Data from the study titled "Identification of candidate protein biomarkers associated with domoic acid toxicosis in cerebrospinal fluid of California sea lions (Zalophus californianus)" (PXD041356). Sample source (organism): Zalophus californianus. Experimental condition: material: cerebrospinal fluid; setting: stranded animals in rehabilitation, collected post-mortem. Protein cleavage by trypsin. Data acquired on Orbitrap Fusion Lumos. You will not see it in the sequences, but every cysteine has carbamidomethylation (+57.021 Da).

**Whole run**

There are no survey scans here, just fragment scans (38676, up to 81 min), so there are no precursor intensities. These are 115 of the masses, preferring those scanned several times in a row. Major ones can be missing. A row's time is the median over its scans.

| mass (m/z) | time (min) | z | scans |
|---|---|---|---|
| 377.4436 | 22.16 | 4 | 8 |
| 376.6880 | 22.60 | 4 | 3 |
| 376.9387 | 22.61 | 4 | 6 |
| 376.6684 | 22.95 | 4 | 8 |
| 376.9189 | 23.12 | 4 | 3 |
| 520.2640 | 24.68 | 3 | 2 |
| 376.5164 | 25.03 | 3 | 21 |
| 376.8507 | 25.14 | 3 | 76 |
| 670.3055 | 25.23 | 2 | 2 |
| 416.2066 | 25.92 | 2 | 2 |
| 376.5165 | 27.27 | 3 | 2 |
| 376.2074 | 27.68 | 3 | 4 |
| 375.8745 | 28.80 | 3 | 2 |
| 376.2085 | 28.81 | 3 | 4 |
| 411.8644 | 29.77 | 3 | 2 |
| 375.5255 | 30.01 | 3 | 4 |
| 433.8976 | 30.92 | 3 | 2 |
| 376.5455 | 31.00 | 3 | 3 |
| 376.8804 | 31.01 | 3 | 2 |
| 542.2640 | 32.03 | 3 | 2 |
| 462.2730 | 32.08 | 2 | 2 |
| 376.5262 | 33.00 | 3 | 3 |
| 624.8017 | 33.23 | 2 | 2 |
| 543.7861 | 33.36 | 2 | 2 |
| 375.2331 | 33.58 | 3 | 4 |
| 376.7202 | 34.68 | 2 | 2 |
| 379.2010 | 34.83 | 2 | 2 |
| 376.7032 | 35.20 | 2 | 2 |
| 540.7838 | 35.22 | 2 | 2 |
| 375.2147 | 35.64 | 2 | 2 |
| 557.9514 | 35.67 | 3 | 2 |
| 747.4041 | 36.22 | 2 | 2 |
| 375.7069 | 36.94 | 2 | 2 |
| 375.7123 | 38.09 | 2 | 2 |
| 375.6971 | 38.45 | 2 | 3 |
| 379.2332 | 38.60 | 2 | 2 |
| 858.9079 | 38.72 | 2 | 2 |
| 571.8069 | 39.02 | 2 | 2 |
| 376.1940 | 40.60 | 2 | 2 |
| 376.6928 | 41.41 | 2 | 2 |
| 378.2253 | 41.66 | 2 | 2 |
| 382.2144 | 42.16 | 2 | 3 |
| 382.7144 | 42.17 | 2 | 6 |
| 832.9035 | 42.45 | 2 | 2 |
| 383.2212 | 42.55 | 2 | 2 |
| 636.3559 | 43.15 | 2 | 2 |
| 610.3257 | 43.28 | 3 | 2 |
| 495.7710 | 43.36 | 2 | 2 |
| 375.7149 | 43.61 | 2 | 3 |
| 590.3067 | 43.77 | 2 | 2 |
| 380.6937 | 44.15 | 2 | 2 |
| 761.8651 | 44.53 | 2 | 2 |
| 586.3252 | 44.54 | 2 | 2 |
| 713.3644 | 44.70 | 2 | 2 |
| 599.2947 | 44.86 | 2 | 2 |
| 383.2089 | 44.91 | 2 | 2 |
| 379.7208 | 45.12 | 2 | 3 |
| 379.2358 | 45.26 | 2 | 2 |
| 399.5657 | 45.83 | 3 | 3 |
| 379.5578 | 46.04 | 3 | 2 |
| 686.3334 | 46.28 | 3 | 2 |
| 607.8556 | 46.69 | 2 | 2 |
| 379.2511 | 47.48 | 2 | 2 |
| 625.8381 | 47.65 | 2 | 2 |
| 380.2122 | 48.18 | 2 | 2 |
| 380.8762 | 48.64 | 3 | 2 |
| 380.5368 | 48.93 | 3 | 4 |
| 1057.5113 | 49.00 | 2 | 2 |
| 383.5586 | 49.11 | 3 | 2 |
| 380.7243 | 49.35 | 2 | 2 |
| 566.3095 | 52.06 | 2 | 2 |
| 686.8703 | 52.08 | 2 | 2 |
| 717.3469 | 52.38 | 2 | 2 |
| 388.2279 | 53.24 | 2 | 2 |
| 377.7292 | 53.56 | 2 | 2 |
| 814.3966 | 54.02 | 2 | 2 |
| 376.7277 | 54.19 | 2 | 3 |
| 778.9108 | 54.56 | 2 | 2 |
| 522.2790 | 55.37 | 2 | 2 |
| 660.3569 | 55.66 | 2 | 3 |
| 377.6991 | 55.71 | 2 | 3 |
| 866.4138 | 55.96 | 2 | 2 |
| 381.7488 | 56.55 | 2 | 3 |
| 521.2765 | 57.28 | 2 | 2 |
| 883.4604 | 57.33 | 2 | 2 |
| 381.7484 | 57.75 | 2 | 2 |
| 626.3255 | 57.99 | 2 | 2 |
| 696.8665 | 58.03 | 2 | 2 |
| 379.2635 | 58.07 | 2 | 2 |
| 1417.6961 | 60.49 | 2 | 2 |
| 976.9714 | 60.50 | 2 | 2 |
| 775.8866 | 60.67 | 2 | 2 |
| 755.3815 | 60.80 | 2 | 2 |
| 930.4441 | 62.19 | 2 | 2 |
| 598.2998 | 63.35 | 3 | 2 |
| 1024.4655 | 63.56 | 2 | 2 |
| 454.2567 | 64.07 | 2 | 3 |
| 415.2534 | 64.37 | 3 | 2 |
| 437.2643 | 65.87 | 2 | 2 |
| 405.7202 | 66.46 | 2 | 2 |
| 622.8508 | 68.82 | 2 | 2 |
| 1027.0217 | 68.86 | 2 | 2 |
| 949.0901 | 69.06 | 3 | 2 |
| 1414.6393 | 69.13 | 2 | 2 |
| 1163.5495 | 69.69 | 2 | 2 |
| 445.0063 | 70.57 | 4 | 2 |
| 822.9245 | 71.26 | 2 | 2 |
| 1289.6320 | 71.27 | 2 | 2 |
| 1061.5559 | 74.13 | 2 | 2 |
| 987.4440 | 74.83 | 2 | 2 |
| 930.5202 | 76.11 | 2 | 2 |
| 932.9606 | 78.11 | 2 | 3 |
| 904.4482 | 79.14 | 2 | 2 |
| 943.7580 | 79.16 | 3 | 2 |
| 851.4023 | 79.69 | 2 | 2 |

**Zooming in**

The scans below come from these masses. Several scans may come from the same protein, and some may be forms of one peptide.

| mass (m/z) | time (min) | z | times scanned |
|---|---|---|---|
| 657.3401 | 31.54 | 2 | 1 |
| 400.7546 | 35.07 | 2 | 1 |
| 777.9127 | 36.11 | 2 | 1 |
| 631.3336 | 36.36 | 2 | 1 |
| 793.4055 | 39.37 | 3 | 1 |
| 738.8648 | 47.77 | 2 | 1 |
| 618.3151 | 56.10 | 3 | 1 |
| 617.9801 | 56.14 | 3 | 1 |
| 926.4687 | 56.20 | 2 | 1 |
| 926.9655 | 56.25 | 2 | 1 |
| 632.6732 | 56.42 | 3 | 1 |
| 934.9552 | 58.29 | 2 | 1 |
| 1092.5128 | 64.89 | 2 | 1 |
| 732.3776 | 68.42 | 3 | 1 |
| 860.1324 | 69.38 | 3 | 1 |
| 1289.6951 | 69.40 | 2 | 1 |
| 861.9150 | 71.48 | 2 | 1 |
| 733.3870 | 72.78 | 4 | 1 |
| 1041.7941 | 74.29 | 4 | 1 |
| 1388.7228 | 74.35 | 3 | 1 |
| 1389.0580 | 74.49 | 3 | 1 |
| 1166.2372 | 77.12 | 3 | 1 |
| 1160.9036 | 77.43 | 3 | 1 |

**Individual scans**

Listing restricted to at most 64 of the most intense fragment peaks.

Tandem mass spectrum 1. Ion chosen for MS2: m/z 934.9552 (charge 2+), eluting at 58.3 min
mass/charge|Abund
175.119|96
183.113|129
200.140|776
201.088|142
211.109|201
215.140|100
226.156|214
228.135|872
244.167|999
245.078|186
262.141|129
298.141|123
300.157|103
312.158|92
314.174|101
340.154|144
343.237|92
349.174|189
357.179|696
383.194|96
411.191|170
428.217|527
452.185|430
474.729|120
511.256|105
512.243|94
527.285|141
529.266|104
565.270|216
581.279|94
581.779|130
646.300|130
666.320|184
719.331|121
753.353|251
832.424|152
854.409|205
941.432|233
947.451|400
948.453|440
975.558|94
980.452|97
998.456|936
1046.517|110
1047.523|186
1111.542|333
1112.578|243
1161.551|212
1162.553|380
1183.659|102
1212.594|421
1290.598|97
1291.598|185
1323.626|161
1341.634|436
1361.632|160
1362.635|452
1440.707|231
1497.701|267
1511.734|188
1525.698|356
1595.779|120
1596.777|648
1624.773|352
Proposed sequence: unknown

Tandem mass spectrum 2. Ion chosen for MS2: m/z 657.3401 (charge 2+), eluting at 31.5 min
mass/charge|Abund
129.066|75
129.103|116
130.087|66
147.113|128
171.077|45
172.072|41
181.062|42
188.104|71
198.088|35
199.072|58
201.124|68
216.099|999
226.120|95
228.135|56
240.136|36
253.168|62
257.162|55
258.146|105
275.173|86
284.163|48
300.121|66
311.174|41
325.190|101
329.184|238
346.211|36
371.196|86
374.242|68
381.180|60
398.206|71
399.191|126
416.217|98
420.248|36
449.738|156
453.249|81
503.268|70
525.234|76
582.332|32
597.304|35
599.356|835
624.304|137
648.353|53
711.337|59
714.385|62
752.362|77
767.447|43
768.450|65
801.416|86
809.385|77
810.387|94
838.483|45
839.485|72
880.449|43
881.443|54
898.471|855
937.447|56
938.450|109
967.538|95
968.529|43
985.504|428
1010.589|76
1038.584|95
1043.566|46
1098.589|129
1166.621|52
Proposed sequence: TNLSPSDPQVQK
Probability: 0.99
Ion assignments: y1-H2O at 129.103, y1-NH3 at 130.087, y1 at 147.113, a2 at 188.104, b2-H2O at 198.088, b2-NH3 at 199.072, internal LS at 201.124, b2 at 216.099, internal PQ at 226.120, internal NL at 228.135, y2-H2O at 257.162, y2-NH3 at 258.146, y2 at 275.173, internal PSD at 300.121, b3-H2O at 311.174, internal PQV at 325.190, b3 at 329.184, y3 at 374.242, b4-H2O at 398.206, b4-NH3 at 399.191, b4 at 416.217, y8 2+ at 449.738, internal PQVQ at 453.249, internal PSDPQ at 525.234, y5-NH3 at 582.332, y5 at 599.356, internal PSDPQV at 624.304, y6 at 714.385, y7 at 801.416, y8-NH3 at 881.443, y8 at 898.471, y9 at 985.504, y10 at 1098.589
Probably mixed in: RPDEVPDAGPMK (2+), giving y5 at 503.268, b5 at 597.304, b7 at 809.385, b9 at 937.447

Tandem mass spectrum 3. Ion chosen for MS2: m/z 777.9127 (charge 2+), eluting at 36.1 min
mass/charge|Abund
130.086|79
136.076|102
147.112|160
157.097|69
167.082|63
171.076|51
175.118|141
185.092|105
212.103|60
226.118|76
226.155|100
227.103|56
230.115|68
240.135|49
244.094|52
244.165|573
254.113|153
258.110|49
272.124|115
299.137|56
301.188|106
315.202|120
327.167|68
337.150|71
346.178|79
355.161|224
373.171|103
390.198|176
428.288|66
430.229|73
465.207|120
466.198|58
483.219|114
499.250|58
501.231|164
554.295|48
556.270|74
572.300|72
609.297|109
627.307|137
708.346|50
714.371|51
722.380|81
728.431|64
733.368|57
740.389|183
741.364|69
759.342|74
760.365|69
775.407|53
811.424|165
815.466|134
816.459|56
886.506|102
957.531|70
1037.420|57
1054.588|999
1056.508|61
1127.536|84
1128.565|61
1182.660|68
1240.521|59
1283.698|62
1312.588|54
Proposed sequence: PSSTQPAASTAGALAPK
Probability: 0.99
Ion assignments: y1-NH3 at 130.086, y1 at 147.112, a2 at 157.097, b2-H2O at 167.082, b2 at 185.092, internal TQ-H2O at 212.103, internal QP at 226.118, y2-H2O at 226.155, internal TQ at 230.115, internal PAA at 240.135, y2 at 244.165, b3-H2O at 254.113, b3 at 272.124, y3 at 315.202, internal TQP at 327.167, b4-H2O at 355.161, b4 at 373.171, y4 at 428.288, b5-H2O at 483.219, internal PAASTA at 499.250, b5 at 501.231, y8 at 728.431, y9 at 815.466, y10 at 886.506, y11 at 957.531, y12 at 1054.588, b12 at 1056.508, b13 at 1127.536, y13 at 1182.660, y14 at 1283.698

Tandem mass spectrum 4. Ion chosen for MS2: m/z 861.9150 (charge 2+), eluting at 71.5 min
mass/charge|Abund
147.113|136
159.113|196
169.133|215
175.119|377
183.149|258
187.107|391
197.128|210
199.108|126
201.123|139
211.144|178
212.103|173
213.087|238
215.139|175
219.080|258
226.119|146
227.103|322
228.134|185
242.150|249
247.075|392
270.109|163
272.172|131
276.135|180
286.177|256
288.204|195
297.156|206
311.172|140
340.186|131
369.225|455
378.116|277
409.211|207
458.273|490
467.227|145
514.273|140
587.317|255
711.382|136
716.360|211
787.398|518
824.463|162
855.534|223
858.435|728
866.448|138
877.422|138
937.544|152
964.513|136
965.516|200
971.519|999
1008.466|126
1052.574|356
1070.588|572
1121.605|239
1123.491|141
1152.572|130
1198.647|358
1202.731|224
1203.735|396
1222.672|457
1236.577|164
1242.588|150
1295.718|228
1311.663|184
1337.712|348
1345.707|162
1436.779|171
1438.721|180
Proposed sequence: DMMFQVLAAEEPSVR
Probability: 0.99
Ion assignments: y1 at 175.119, a2 at 219.080, b2 at 247.075, b3 at 378.116, y4 at 458.273, y5 at 587.317, y6 at 716.360, y7 at 787.398, y8 at 858.435, y9 at 971.519, y10-H2O at 1052.574, y10 at 1070.588, y11 at 1198.647, y12 at 1345.707

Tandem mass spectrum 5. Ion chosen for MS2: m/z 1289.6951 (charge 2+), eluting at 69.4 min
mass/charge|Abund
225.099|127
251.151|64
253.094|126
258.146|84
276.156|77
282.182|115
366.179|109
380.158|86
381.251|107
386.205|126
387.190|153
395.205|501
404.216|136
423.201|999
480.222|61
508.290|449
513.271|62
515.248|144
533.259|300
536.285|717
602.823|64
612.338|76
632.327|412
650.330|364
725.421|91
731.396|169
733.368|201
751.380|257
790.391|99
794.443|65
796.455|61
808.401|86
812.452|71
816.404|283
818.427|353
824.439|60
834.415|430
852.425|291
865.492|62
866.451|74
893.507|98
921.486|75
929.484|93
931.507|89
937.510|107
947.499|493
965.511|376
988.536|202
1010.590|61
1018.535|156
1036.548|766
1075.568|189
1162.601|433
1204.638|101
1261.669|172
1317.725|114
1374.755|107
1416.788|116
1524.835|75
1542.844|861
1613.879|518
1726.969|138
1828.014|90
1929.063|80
Proposed sequence: AVDHINTTIAPALVSSGLSVVEQEK
Probability: 0.99
Ion assignments: internal DH-CO at 225.099, internal HI at 251.151, internal DH at 253.094, a3 at 258.146, y2 at 276.156, internal IAP at 282.182, internal DHI at 366.179, internal PALV at 381.251, y3-H2O at 386.205, y3-NH3 at 387.190, a4 at 395.205, y3 at 404.216, b4 at 423.201, internal DHIN at 480.222, a5 at 508.290, y4-H2O at 515.248, y4 at 533.259, b5 at 536.285, b12 2+ at 602.823, y5 at 632.327, b6 at 650.330, y6 at 731.396, b7-H2O at 733.368, b7 at 751.380, y7 at 818.427, b17 2+ at 824.439, b8-H2O at 834.415, b8 at 852.425, y8 at 931.507, a9 at 937.510, b9-H2O at 947.499, b9 at 965.511, y9 at 988.536, b10-H2O at 1018.535, b10 at 1036.548, y10 at 1075.568, y11 at 1162.601, b12 at 1204.638, y12 at 1261.669, b13 at 1317.725, y13 at 1374.755, b14 at 1416.788, y15-H2O at 1524.835, y15 at 1542.844, y16 at 1613.879, y17 at 1726.969, y18 at 1828.014, y19 at 1929.063

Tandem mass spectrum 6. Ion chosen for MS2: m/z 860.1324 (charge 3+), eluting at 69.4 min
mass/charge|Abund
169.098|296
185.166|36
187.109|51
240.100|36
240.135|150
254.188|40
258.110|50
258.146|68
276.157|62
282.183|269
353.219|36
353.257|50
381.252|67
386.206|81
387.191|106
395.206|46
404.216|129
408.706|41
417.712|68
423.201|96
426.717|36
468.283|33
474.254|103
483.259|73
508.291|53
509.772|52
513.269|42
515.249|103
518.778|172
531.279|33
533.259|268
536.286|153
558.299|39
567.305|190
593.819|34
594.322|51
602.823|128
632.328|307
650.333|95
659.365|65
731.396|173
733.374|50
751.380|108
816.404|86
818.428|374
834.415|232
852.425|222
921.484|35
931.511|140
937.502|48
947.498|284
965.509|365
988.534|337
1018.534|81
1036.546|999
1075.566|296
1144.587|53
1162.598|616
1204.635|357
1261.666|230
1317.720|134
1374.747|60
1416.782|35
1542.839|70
The same neutral mass as scan 5, at another charge and at about the same time. Shared peaks include scan 5's y7, y8, y9, y10, y11, y12, y13 and y15.
Proposed sequence: AVDHINTTIAPALVSSGLSVVEQEK
Probability: 0.99
Ion assignments: internal AP at 169.098, internal VS at 187.109, internal EQ-H2O at 240.100, internal APA at 240.135, internal EQ at 258.110, a3 at 258.146, y2 at 276.157, internal IAP at 282.183, internal IAPA at 353.219, internal PALV at 381.252, y3-H2O at 386.206, y3-NH3 at 387.191, a4 at 395.206, y3 at 404.216, b8-H2O 2+ at 417.712, b4 at 423.201, b8 2+ at 426.717, internal PALVS at 468.283, b9-H2O 2+ at 474.254, b9 2+ at 483.259, a5 at 508.291, b10-H2O 2+ at 509.772, y4-H2O at 515.249, b10 2+ at 518.778, y4 at 533.259, b5 at 536.286, b11-H2O 2+ at 558.299, b11 2+ at 567.305, b12-H2O 2+ at 593.819, b12 2+ at 602.823, y5 at 632.328, b6 at 650.333, b13 2+ at 659.365, y6 at 731.396, b7 at 751.380, y7 at 818.428, b8-H2O at 834.415, b8 at 852.425, y8 at 931.511, b9-H2O at 947.498, b9 at 965.509, y9 at 988.534, b10-H2O at 1018.534, b10 at 1036.546, y10 at 1075.566, y11-H2O at 1144.587, y11 at 1162.598, b12 at 1204.635, y12 at 1261.666, b13 at 1317.720, y13 at 1374.747, b14 at 1416.782, y15 at 1542.839

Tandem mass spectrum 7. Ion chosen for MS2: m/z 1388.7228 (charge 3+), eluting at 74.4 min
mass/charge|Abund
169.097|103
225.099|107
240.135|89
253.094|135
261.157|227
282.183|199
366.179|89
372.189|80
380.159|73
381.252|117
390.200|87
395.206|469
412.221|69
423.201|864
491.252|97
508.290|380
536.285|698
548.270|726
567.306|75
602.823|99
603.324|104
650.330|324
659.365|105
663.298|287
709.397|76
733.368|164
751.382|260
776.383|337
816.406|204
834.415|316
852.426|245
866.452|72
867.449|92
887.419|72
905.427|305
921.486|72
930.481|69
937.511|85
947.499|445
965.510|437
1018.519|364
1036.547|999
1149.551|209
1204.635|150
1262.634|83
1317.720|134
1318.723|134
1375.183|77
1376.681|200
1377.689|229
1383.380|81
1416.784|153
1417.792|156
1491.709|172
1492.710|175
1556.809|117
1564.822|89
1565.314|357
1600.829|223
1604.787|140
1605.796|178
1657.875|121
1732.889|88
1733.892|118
Relative to scan 5, the neutral mass is about 1585.77 Da heavier. Shared peaks include scan 5's b7, b8, b9, b10, b12, b12 2+, b13 and b14.
Proposed sequence: AVDHINTTIAPALVSSGLSVVEQEKLDNLMLELDGTENK
Probability: 0.99
Ion assignments: internal AP at 169.097, internal DH-CO at 225.099, internal APA at 240.135, internal DH at 253.094, y2 at 261.157, internal IAP at 282.183, internal DHI at 366.179, y3-H2O at 372.189, internal PALV at 381.252, y3 at 390.200, a4 at 395.206, b4 at 423.201, y4 at 491.252, a5 at 508.290, b5 at 536.285, y5 at 548.270, b11 2+ at 567.306, b12 2+ at 602.823, b12 2+ 13C at 603.324, b6 at 650.330, b13 2+ at 659.365, y6 at 663.298, b7-H2O at 733.368, b7 at 751.382, y7 at 776.383, b8-H2O at 834.415, b8 at 852.426, y8-H2O at 887.419, y8 at 905.427, a9 at 937.511, b9-H2O at 947.499, b9 at 965.510, y9 at 1018.519, b10 at 1036.547, y10 at 1149.551, b12 at 1204.635, y11 at 1262.634, b13 at 1317.720, b13 13C at 1318.723, y12 at 1376.681, y12 13C at 1377.689, b14 at 1416.784, b14 13C at 1417.792, y13 at 1491.709, y13 13C at 1492.710, y29 2+ at 1564.822, b30-NH3 2+ at 1565.314, y14 at 1604.787, y14 13C at 1605.796, y15 at 1732.889, y15 13C at 1733.892

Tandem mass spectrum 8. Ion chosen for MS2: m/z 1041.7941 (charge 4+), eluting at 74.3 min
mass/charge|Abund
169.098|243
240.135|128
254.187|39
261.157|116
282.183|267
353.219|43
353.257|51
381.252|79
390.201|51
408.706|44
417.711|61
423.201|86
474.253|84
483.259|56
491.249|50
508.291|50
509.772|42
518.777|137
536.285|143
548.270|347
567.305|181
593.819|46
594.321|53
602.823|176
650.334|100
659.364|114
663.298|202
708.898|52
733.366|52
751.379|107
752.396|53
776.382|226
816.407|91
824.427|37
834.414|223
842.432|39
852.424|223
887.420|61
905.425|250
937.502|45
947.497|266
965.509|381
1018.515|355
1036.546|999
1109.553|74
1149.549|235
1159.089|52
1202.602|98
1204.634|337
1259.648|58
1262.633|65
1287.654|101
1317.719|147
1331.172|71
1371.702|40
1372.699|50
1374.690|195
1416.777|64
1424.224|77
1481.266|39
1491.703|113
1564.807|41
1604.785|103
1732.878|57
Same neutral mass as scan 7, in a different charge state and at about the same time. The peaks in common include that scan's y8, y9, y10, y11, y13, y14, y15 and y29 2+.
Proposed sequence: AVDHINTTIAPALVSSGLSVVEQEKLDNLMLELDGTENK
Probability: 0.99
Ion assignments: internal AP at 169.098, internal APA at 240.135, y2 at 261.157, internal IAP at 282.183, internal IAPA at 353.219, internal PALV at 381.252, y3 at 390.201, b8-H2O 2+ at 417.711, b4 at 423.201, b9-H2O 2+ at 474.253, b9 2+ at 483.259, y4 at 491.249, a5 at 508.291, b10-H2O 2+ at 509.772, b10 2+ at 518.777, b5 at 536.285, y5 at 548.270, b11 2+ at 567.305, b12-H2O 2+ at 593.819, b12-H2O 2+ 13C at 594.321, b12 2+ at 602.823, b6 at 650.334, b13 2+ at 659.364, y6 at 663.298, b14 2+ at 708.898, b7-H2O at 733.366, b7 at 751.379, y7 at 776.382, a8 at 824.427, b8-H2O at 834.414, b8 at 852.424, y8-H2O at 887.420, y8 at 905.425, b9-H2O at 947.497, b9 at 965.509, y9 at 1018.515, b10 at 1036.546, y19 2+ at 1109.553, y10 at 1149.549, y20 2+ at 1159.089, y21 2+ at 1202.602, b12 at 1204.634, y11 at 1262.633, y23 2+ at 1287.654, b13 at 1317.719, y24 2+ at 1331.172, y25 2+ at 1374.690, y26 2+ at 1424.224, y13 at 1491.703, y29 2+ at 1564.807, y14 at 1604.785, y15 at 1732.878

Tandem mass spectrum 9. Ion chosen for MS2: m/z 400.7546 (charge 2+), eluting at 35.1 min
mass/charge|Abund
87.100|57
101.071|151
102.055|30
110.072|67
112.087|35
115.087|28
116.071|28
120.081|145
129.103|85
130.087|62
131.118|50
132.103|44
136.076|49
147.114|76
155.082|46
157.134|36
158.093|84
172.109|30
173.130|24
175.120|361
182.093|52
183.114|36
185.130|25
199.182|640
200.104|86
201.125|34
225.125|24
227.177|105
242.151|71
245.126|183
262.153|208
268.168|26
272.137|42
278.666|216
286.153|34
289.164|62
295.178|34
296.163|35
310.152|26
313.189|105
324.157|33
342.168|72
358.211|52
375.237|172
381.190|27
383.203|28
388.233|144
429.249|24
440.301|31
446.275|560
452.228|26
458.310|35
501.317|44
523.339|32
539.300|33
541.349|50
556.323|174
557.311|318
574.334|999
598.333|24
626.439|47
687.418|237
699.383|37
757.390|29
Proposed sequence: LLQAISR
Probability: 0.99
Ion assignments: imm(Q) at 101.071, imm(R-NH3) at 112.087, internal AI-CO at 157.134, y1-NH3 at 158.093, internal QA-CO at 172.109, internal IS-CO at 173.130, y1 at 175.120, internal IS-H2O at 183.114, internal AI at 185.130, a2 at 199.182, internal QA at 200.104, internal IS at 201.125, b2 at 227.177, internal LQ at 242.151, y2-NH3 at 245.126, y2 at 262.153, y5-H2O 2+ at 278.666, internal LQA at 313.189, y3-NH3 at 358.211, y3 at 375.237, y4-NH3 at 429.249, y4 at 446.275, y5-H2O at 556.323, y5-NH3 at 557.311, y5 at 574.334, y6 at 687.418

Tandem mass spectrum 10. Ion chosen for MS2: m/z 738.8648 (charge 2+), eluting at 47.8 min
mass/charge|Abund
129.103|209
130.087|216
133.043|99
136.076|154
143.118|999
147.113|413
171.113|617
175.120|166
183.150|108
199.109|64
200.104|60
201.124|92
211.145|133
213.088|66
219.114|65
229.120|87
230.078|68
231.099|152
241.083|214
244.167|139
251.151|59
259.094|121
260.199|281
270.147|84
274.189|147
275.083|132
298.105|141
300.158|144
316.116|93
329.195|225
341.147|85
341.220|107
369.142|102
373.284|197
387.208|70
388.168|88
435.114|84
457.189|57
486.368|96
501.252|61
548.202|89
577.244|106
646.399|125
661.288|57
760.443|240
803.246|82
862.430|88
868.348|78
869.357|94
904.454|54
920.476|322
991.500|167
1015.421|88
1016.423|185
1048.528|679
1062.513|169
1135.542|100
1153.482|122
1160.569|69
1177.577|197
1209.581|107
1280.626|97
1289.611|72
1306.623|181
Proposed sequence: AVEEGACNCLLLK
Probability: 0.99
Ion assignments: y1-H2O at 129.103, y1-NH3 at 130.087, imm(C(cam)) at 133.043, a2 at 143.118, y1 at 147.113, b2 at 171.113, internal VE-CO at 201.124, internal VE at 229.120, internal EE-CO at 231.099, internal EE-H2O at 241.083, internal EE at 259.094, y2 at 260.199, internal CN at 275.083, internal EEG-H2O at 298.105, b3 at 300.158, internal EEG at 316.116, y3 at 373.284, internal CLL at 387.208, internal NCL at 388.168, internal CNC at 435.114, y4 at 486.368, internal NCLL at 501.252, internal CNCL at 548.202, y5 at 646.399, y6 at 760.443, y7 at 920.476, y9 at 1048.528, y10 at 1177.577, y11 at 1306.623
Probably mixed in: TPAFAESVTEGDVR (2+), giving y1 at 175.120, b2 at 199.109, b3 at 270.147, y2 at 274.189, y8 at 862.430, y10 at 1062.513, y11 at 1209.581, y12 at 1280.626

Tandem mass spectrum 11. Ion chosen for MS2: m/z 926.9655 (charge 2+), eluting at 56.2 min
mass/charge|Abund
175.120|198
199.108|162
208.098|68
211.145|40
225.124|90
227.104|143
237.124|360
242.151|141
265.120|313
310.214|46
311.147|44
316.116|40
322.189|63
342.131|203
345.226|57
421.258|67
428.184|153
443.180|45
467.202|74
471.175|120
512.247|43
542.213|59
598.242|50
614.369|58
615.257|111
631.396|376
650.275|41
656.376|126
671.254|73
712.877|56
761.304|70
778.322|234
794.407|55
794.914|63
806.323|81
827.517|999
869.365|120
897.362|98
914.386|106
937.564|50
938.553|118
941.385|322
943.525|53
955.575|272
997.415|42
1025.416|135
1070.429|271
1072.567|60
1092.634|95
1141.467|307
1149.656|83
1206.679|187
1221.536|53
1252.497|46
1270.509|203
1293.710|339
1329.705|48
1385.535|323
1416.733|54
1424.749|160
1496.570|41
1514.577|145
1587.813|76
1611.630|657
Proposed sequence: TYYMSGGHQPVPIVFR isolated at M+1
Probability: 0.99
Ion assignments: y1 at 175.120, internal PI at 211.145, a2 at 237.124, b2 at 265.120, internal VPI at 310.214, y2 at 322.189, y3 at 421.258, b3 at 428.184, y5-NH3 at 614.369, y5 at 631.396, y13 2+ at 712.877, y14 2+ at 794.407, y14 2+ 13C at 794.914, y7 at 827.517, a8 at 869.365, b8 at 897.362, y8-NH3 at 938.553, y8 at 955.575, b9 at 1025.416, y9 at 1092.634, y10 at 1149.656, y11 at 1206.679, b11 at 1221.536, y12 at 1293.710, y13 at 1424.749, y14 at 1587.813

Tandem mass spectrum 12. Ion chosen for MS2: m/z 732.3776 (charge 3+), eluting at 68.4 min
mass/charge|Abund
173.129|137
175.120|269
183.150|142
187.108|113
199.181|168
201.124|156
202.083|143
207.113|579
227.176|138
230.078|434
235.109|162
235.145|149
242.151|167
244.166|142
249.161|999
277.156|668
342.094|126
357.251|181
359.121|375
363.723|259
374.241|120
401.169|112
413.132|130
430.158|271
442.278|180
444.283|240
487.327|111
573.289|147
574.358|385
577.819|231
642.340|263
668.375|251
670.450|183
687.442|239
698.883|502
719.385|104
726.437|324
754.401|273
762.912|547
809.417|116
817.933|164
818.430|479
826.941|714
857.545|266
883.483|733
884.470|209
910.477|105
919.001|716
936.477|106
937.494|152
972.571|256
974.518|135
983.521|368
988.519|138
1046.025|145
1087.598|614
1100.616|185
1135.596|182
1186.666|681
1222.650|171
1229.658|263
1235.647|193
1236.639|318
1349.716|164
Proposed sequence: NDEALQQLEAELDAGRPGLR
Probability: 0.99
Ion assignments: y1 at 175.120, a2 at 202.083, b2 at 230.078, internal LQ at 242.151, b3-NH3 at 342.094, b3 at 359.121, y7 2+ at 363.723, b4-NH3 at 413.132, b4 at 430.158, y4 at 442.278, y11 2+ at 577.819, y12 2+ at 642.340, y13 2+ at 698.883, y7 at 726.437, y14-NH3 2+ at 754.401, y14 2+ at 762.912, y15-H2O 2+ at 817.933, y15-NH3 2+ at 818.430, y15 2+ at 826.941, y16 2+ at 883.483, y17 2+ at 919.001, y18-H2O 2+ at 974.518, y18 2+ at 983.521

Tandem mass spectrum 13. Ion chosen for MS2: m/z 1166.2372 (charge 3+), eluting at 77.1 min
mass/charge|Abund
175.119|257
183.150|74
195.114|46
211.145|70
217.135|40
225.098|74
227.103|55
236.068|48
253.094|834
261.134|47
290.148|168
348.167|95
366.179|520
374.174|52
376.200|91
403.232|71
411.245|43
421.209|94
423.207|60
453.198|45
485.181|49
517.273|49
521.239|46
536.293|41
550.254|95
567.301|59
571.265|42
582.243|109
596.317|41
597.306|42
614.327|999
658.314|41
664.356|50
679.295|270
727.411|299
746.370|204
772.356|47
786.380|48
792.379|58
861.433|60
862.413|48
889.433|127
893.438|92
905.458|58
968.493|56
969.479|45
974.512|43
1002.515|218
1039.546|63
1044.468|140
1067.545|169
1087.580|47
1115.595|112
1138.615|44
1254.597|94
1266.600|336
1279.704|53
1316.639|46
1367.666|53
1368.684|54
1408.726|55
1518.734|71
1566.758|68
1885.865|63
Proposed sequence: SAIRDDNPVVVLENELM(+15.99)YGVPFEFPSEAQSK
Probability: 0.90
Ion assignments: b6 at 658.314, y7 at 746.370, b7 at 772.356, y8 at 893.438, b9 at 968.493, a10 at 1039.546, b10 at 1067.545, y11 at 1266.600, b12 at 1279.704, b24-NH3 2+ at 1367.666, b13 at 1408.726

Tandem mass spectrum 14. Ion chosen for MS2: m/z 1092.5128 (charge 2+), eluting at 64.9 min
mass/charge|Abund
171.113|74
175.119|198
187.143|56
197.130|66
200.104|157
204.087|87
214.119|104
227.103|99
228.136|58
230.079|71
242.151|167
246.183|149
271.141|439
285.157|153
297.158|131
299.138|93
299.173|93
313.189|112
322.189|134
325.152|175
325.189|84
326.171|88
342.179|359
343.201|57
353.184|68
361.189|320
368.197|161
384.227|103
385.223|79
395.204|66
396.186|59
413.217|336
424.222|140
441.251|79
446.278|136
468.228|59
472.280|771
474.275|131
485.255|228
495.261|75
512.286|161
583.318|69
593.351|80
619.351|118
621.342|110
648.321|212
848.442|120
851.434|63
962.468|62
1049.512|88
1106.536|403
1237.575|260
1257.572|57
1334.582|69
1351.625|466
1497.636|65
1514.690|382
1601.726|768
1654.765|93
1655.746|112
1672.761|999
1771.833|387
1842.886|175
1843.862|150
Proposed sequence: AAQAAVASYNMGSNSLYYFR
Probability: 0.99
Ion assignments: internal AV at 171.113, y1 at 175.119, internal AQ at 200.104, internal AAV at 242.151, b3 at 271.141, internal AAVA at 313.189, y2 at 322.189, b4-NH3 at 325.152, b4 at 342.179, a5 at 385.223, b5-H2O at 395.204, b5-NH3 at 396.186, b5 at 413.217, y3-NH3 at 468.228, y3 at 485.255, b6-NH3 at 495.261, b6 at 512.286, b7 at 583.318, y4 at 648.321, y6 at 848.442, y7 at 962.468, y8 at 1049.512, y9 at 1106.536, y10 at 1237.575, y11-NH3 at 1334.582, y11 at 1351.625, y12-NH3 at 1497.636, y12 at 1514.690, y13 at 1601.726, y14-H2O at 1654.765, y14-NH3 at 1655.746, y14 at 1672.761, y15 at 1771.833, y16 at 1842.886

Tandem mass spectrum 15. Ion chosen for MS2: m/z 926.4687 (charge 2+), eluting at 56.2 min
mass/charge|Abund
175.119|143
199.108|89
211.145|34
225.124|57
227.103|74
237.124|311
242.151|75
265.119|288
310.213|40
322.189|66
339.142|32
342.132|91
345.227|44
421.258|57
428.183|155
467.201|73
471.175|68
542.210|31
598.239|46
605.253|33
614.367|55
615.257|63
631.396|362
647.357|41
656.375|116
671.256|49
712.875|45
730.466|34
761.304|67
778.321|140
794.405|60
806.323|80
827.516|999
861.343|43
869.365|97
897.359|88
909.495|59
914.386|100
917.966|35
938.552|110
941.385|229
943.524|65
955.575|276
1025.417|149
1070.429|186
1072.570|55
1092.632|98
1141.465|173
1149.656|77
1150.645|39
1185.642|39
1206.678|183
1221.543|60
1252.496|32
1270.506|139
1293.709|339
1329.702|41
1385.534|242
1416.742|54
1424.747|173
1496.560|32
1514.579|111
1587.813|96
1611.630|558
Proposed sequence: TYYMSGGHQPVPIVFR
Probability: 0.99
Ion assignments: y1 at 175.119, internal PI at 211.145, a2 at 237.124, b2 at 265.119, internal VPI at 310.213, y2 at 322.189, internal SGGH at 339.142, y3 at 421.258, b3 at 428.183, y5-NH3 at 614.367, y5 at 631.396, y12 2+ at 647.357, y13 2+ at 712.875, y6 at 730.466, y14 2+ at 794.405, y7 at 827.516, a8 at 869.365, b8 at 897.359, y8-NH3 at 938.552, y8 at 955.575, b9 at 1025.417, y9 at 1092.632, y10 at 1149.656, y11 at 1206.678, b11 at 1221.543, y12 at 1293.709, y13 at 1424.747, y14 at 1587.813

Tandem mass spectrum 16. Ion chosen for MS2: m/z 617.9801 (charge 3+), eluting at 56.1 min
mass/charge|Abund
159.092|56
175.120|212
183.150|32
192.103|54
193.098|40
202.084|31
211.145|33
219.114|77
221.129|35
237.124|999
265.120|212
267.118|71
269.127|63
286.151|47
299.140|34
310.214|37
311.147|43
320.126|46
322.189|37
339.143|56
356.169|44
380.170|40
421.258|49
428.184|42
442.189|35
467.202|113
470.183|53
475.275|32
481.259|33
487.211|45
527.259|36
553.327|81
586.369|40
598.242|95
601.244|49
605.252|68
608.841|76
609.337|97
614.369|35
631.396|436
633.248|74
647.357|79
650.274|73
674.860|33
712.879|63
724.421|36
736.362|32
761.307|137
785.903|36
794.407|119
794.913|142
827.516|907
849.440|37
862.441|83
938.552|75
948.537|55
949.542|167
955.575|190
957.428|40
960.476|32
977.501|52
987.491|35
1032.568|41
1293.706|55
The same neutral mass as scan 15, at another charge and at about the same time. The peaks in common include that scan's y3, y5, y7, y8, y12, y12 2+, y13 2+ and y14 2+.
Proposed sequence: TYYMSGGHQPVPIVFR
Probability: 0.99
Ion assignments: y1 at 175.120, internal PI-CO at 183.150, internal SGG at 202.084, internal PI at 211.145, a2 at 237.124, b2 at 265.120, internal VPI at 310.214, y2 at 322.189, internal SGGH at 339.143, internal GGHQ at 380.170, y3 at 421.258, b3 at 428.184, y5-NH3 at 614.369, y5 at 631.396, y12 2+ at 647.357, y13 2+ at 712.879, y14-NH3 2+ at 785.903, y14 2+ at 794.407, y14 2+ 13C at 794.913, y7 at 827.516, y8-NH3 at 938.552, y8 at 955.575, y12 at 1293.706

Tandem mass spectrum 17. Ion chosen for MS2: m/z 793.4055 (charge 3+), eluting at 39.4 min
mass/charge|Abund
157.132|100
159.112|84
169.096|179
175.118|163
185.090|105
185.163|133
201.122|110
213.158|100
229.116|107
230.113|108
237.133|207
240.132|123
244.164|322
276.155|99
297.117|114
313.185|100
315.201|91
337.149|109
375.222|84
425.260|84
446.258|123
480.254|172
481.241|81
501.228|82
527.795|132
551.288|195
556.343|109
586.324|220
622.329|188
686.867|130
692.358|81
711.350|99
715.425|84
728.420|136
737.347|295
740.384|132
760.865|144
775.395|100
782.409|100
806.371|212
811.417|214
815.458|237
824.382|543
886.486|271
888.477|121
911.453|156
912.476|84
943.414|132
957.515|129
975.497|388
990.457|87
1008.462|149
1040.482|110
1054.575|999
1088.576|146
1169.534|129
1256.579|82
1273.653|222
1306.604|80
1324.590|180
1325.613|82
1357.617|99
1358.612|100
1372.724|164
Relative to scan 3, the neutral mass is about 823.38 Da heavier. The peaks in common include that scan's y2, y3, y8, y9, y10, y11 and y12. Moved by the same mass: scan 3's b2 to 1008.462 (b11 here), b5 to 1324.590 (b14 here).
Proposed sequence: VHSGVAADSPSSTQPAASTAGALAPK
Probability: 0.99
Ion assignments: internal PA at 169.096, internal SP at 185.090, internal TQ at 230.113, b2 at 237.133, internal PAA at 240.132, y2 at 244.164, b6 2+ at 276.155, internal AGAL at 313.185, y3 at 315.201, b5 at 480.254, internal PSSTQ at 501.228, y12 2+ at 527.795, b6 at 551.288, y6 at 556.343, b7 at 622.329, y8 at 728.420, b8 at 737.347, b9-H2O at 806.371, y9 at 815.458, b9 at 824.382, y10 at 886.486, y11 at 957.515, b11-H2O at 990.457, b11 at 1008.462, y12 at 1054.575, b14-H2O at 1306.604, b14 at 1324.590

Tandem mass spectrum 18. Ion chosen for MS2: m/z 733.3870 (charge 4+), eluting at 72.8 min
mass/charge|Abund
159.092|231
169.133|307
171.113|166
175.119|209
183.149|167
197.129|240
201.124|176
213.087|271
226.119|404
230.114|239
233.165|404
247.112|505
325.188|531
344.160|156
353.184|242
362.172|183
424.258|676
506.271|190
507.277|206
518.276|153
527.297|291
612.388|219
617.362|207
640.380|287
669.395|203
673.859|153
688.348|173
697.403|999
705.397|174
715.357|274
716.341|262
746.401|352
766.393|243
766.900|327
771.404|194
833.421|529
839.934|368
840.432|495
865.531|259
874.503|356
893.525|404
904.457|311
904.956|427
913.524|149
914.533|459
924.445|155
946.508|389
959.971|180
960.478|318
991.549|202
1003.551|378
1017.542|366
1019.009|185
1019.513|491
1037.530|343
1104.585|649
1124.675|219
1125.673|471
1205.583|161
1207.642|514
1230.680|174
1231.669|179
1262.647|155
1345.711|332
Proposed sequence: no confident match
Seems to contain ions of: LREQIGPVTQEFWDNLEKETEVLR (4+), giving y1 at 175.119, b4 at 527.297, y5 at 617.362, b5 at 640.380, b6 at 697.403, y6 at 746.401, y7 at 874.503, b8 at 893.525

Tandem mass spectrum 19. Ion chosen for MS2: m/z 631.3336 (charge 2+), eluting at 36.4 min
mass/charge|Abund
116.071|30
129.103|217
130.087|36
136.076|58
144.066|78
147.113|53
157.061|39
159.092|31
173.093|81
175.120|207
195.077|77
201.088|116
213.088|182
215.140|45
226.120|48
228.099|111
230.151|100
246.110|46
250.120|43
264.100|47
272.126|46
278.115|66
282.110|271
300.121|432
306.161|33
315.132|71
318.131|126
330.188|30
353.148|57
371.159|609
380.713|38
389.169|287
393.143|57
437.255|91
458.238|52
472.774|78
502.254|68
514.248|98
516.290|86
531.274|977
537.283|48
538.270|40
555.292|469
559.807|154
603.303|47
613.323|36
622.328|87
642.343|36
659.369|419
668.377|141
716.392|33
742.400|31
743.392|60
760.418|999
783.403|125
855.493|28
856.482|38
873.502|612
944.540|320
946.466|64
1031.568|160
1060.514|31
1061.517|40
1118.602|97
Proposed sequence: (+42.01)-TSSALTKPQMR
Probability: 0.99
Ion assignments: a1 at 116.071, b1 at 144.066, y1 at 175.120, b2-H2O at 213.088, internal LT at 215.140, internal PQ at 226.120, internal SSA-H2O at 228.099, internal TK at 230.151, internal SSA at 246.110, b3-H2O at 300.121, y2 at 306.161, b3 at 318.131, y5 2+ at 330.188, b4-H2O at 371.159, y6 2+ at 380.713, b4 at 389.169, y7 2+ at 437.255, y8 2+ at 472.774, b5 at 502.254, y4-NH3 at 514.248, y9 2+ at 516.290, y4 at 531.274, y10 2+ at 559.807, b6 at 603.303, precursor-H2O 2+ at 622.328, y5-NH3 at 642.343, y5 at 659.369, y6-H2O at 742.400, y6-NH3 at 743.392, y6 at 760.418, y7-H2O at 855.493, y7-NH3 at 856.482, y7 at 873.502, y8 at 944.540, y9 at 1031.568, y10 at 1118.602
Probably mixed in: AENYDIPPADR (2+), giving b2 at 201.088, b3 at 315.132, y4 at 458.238, y5 at 555.292, y6 at 668.377, y7 at 783.403, y8 at 946.466, y9 at 1060.514

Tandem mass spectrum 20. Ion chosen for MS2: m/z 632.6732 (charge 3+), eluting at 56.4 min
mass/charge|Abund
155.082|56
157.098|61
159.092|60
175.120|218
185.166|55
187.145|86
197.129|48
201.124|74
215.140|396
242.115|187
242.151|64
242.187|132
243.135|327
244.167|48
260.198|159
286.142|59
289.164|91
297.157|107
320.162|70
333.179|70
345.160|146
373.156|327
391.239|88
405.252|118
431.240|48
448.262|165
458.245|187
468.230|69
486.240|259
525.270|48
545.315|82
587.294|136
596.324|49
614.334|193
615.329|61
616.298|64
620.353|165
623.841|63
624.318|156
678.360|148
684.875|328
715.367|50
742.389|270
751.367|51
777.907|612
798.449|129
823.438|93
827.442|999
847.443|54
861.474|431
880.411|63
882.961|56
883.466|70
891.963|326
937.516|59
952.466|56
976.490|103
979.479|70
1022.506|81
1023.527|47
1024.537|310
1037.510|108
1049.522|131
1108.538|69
Proposed sequence: LEVADEWVRPEQAVVR
Probability: 0.99
Ion assignments: imm(W) at 159.092, y1 at 175.120, a2 at 215.140, b2 at 243.135, internal VAD at 286.142, internal PEQAV at 525.270, y10 2+ at 620.353, y11 2+ at 684.875, y12 2+ at 742.389, y13 2+ at 777.907, y7 at 798.449, y14 2+ at 827.442, y15-H2O 2+ at 882.961, y15-H2O 2+ 13C at 883.466, y15 2+ at 891.963, y8-NH3 at 937.516

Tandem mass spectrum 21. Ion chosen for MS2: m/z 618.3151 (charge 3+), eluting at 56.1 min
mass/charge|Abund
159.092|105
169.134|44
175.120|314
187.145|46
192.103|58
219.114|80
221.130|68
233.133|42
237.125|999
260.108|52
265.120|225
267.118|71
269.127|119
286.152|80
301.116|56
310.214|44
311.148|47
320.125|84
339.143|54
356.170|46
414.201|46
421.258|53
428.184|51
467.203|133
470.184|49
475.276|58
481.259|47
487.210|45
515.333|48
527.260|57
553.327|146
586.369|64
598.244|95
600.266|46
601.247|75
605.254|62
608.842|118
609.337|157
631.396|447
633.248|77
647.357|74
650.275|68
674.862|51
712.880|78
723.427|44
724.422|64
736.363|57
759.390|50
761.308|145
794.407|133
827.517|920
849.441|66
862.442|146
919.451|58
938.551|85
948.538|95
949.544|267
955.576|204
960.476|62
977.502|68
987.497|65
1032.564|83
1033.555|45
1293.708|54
Proposed sequence: TYYMSGGHQPVPIVFR isolated at M+1
Probability: 0.99
Ion assignments: y1 at 175.120, a2 at 237.125, b2 at 265.120, internal VPI at 310.214, internal SGGH at 339.143, y3 at 421.258, b3 at 428.184, y5 at 631.396, y12 2+ at 647.357, y13 2+ at 712.880, y14 2+ at 794.407, y7 at 827.517, y8-NH3 at 938.551, y8 at 955.576, y12 at 1293.708

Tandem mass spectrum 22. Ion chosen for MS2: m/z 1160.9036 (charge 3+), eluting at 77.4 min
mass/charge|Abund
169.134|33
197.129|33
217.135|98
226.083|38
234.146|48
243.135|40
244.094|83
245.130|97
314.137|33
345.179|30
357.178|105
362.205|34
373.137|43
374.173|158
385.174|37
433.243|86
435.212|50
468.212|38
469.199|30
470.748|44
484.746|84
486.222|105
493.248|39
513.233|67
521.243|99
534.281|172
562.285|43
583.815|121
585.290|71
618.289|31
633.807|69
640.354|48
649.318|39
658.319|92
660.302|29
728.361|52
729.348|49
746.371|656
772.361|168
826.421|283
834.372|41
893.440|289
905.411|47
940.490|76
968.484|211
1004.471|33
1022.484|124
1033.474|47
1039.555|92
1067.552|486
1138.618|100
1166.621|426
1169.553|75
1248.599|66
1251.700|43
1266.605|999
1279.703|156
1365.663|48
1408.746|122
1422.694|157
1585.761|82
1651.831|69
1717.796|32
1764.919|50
Compared with scan 13, the neutral mass is about 16.00 Da lighter. Shared peaks include that scan's b7, b9, b10, b12, b13, y7, y8 and y11.
Proposed sequence: SAIRDDNPVVVLENELMYGVPFEFPSEAQSK
Probability: 0.99
Ion assignments: internal PV-CO at 169.134, internal PV at 197.129, internal PF-CO at 217.135, internal EN-H2O at 226.083, y2 at 234.146, internal LE at 243.135, internal EN at 244.094, internal PF at 245.130, internal PSE at 314.137, y3-NH3 at 345.179, internal LEN at 357.178, y3 at 362.205, internal ENE at 373.137, internal ELM at 374.173, internal PSEA at 385.174, y4 at 433.243, b8 2+ at 435.212, b9 2+ at 484.746, internal LENE at 486.222, internal PSEAQ at 513.233, internal PFEF at 521.243, b10 2+ at 534.281, y5 at 562.285, b11 2+ at 583.815, y11 2+ at 633.807, b12 2+ at 640.354, y6 at 649.318, b6 at 658.319, y7-H2O at 728.361, y7-NH3 at 729.348, y7 at 746.371, b7 at 772.361, b15 2+ at 826.421, y8 at 893.440, a9 at 940.490, b9 at 968.484, y9-H2O at 1004.471, y9 at 1022.484, a10 at 1039.555, b10 at 1067.552, a11 at 1138.618, b11 at 1166.621, y10 at 1169.553, y11-H2O at 1248.599, y11 at 1266.605, b12 at 1279.703, y12 at 1365.663, b13 at 1408.746, y13 at 1422.694, y14 at 1585.761, b15 at 1651.831, b16 at 1764.919

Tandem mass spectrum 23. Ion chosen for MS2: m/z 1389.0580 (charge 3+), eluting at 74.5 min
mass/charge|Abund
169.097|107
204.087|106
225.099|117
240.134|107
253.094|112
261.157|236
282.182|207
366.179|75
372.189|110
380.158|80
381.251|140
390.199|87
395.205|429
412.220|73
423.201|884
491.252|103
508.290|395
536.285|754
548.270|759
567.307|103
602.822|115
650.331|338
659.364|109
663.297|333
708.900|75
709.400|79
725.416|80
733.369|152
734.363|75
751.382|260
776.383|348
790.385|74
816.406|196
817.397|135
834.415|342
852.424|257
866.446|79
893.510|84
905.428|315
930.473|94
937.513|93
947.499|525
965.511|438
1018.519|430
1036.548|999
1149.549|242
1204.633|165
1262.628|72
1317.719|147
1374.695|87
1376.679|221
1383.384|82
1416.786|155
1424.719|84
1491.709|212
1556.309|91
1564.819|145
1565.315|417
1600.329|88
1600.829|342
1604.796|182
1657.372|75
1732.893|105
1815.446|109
Proposed sequence: AVDHINTTIAPALVSSGLSVVEQEKLDNLMLELDGTENK isolated at M+1
Probability: 0.70
Alternatives: AVDHINTTIAPALVSSGLSVVEQ(+0.98)EKLDNLMLELDGTENK, probability 0.15; something else, probability 0.15
Ion assignments under the best match: internal AP at 169.097, internal DH-CO at 225.099, internal APA at 240.134, internal DH at 253.094, y2 at 261.157, internal IAP at 282.182, internal DHI at 366.179, y3-H2O at 372.189, internal PALV at 381.251, y3 at 390.199, a4 at 395.205, b4 at 423.201, y4 at 491.252, a5 at 508.290, b5 at 536.285, y5 at 548.270, b11 2+ at 567.307, b12 2+ at 602.822, b6 at 650.331, b13 2+ at 659.364, y6 at 663.297, b14 2+ at 708.900, b14 2+ 13C at 709.400, b7-H2O at 733.369, b7 at 751.382, y7 at 776.383, b8-H2O at 834.415, b8 at 852.424, y8 at 905.428, a9 at 937.513, b9-H2O at 947.499, b9 at 965.511, y9 at 1018.519, b10 at 1036.548, y10 at 1149.549, b12 at 1204.633, y11 at 1262.628, b13 at 1317.719, y25 2+ at 1374.695, y12 at 1376.679, b14 at 1416.786, y13 at 1491.709, y29-NH3 2+ at 1556.309, y29 2+ at 1564.819, b30-NH3 2+ at 1565.315, y30 2+ at 1600.329, y30 2+ 13C at 1600.829, y14 at 1604.796, y15 at 1732.893

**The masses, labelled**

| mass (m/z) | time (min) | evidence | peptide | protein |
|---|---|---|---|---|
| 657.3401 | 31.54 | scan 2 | TNLSPSDPQVQK | CST6 |
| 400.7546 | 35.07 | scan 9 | LLQAISR | SLC12A5 |
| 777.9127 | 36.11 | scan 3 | PSSTQPAASTAGALAPK | NDUFS7 |
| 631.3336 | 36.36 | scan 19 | (+42.01)-TSSALTKPQMR | Cytochrome c oxidase subunit 6C (A0A6P9FA86) |
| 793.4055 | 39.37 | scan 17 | VHSGVAADSPSSTQPAASTAGALAPK | NDUFS7 |
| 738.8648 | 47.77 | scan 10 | AVEEGACNCLLLK | ENO2 |
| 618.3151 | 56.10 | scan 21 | TYYMSGGHQPVPIVFR isolated at M+1 | PDHB |
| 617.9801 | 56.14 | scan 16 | TYYMSGGHQPVPIVFR | PDHB |
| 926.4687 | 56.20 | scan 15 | TYYMSGGHQPVPIVFR | PDHB |
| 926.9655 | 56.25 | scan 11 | TYYMSGGHQPVPIVFR isolated at M+1 | PDHB |
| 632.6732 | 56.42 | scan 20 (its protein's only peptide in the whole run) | LEVADEWVRPEQAVVR | INPP5J (rests on one peptide) |
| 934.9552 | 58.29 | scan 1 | no label | - |
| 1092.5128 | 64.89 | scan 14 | AAQAAVASYNMGSNSLYYFR | CST6 |
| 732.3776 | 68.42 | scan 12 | NDEALQQLEAELDAGRPGLR | SPR |
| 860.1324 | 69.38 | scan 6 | AVDHINTTIAPALVSSGLSVVEQEK | ENO2 |
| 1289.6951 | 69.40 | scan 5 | AVDHINTTIAPALVSSGLSVVEQEK | ENO2 |
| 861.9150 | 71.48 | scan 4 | DMMFQVLAAEEPSVR | SPR |
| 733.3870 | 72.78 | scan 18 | no label | - |
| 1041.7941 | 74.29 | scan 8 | AVDHINTTIAPALVSSGLSVVEQEKLDNLMLELDGTENK | ENO2 |
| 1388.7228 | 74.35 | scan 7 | AVDHINTTIAPALVSSGLSVVEQEKLDNLMLELDGTENK | ENO2 |
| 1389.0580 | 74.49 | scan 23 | AVDHINTTIAPALVSSGLSVVEQEKLDNLMLELDGTENK isolated at M+1 (uncertain) | ENO2 |
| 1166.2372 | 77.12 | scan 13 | SAIRDDNPVVVLENELM(+15.99)YGVPFEFPSEAQSK | PDHB |
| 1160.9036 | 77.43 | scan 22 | SAIRDDNPVVVLENELMYGVPFEFPSEAQSK | PDHB |

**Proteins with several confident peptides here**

- Scans 2 and 14: 2 peptides of Cystatin-M (CST6, A0A6J2BVX4). These scans cover residues 39-70 of its 150 residues.
- Scans 3 and 17: 2 peptides of NADH dehydrogenase [ubiquinone] iron-sulfur protein 7, mitochondrial (NDUFS7, A0A6J2C789). These scans cover residues 101-126 of its 288 residues.
- Scans 4 and 12: 2 peptides of Sepiapterin reductase (SPR, A0A6J2FJ53). These scans cover residues 49-68 and 184-198 of its 267 residues.
- Scans 5, 6, 7, 8, 10 and 23: 3 peptides of phosphopyruvate hydratase (ENO2, A0A6J2D4R7). These scans cover residues 65-103 and 331-343 of its 434 residues.
- Scans 11, 13, 15, 16, 21 and 22: 2 peptides of Pyruvate dehydrogenase E1 component subunit beta (PDHB, A0A6J2CAV2). These scans cover residues 130-145 and 189-219 of its 359 residues.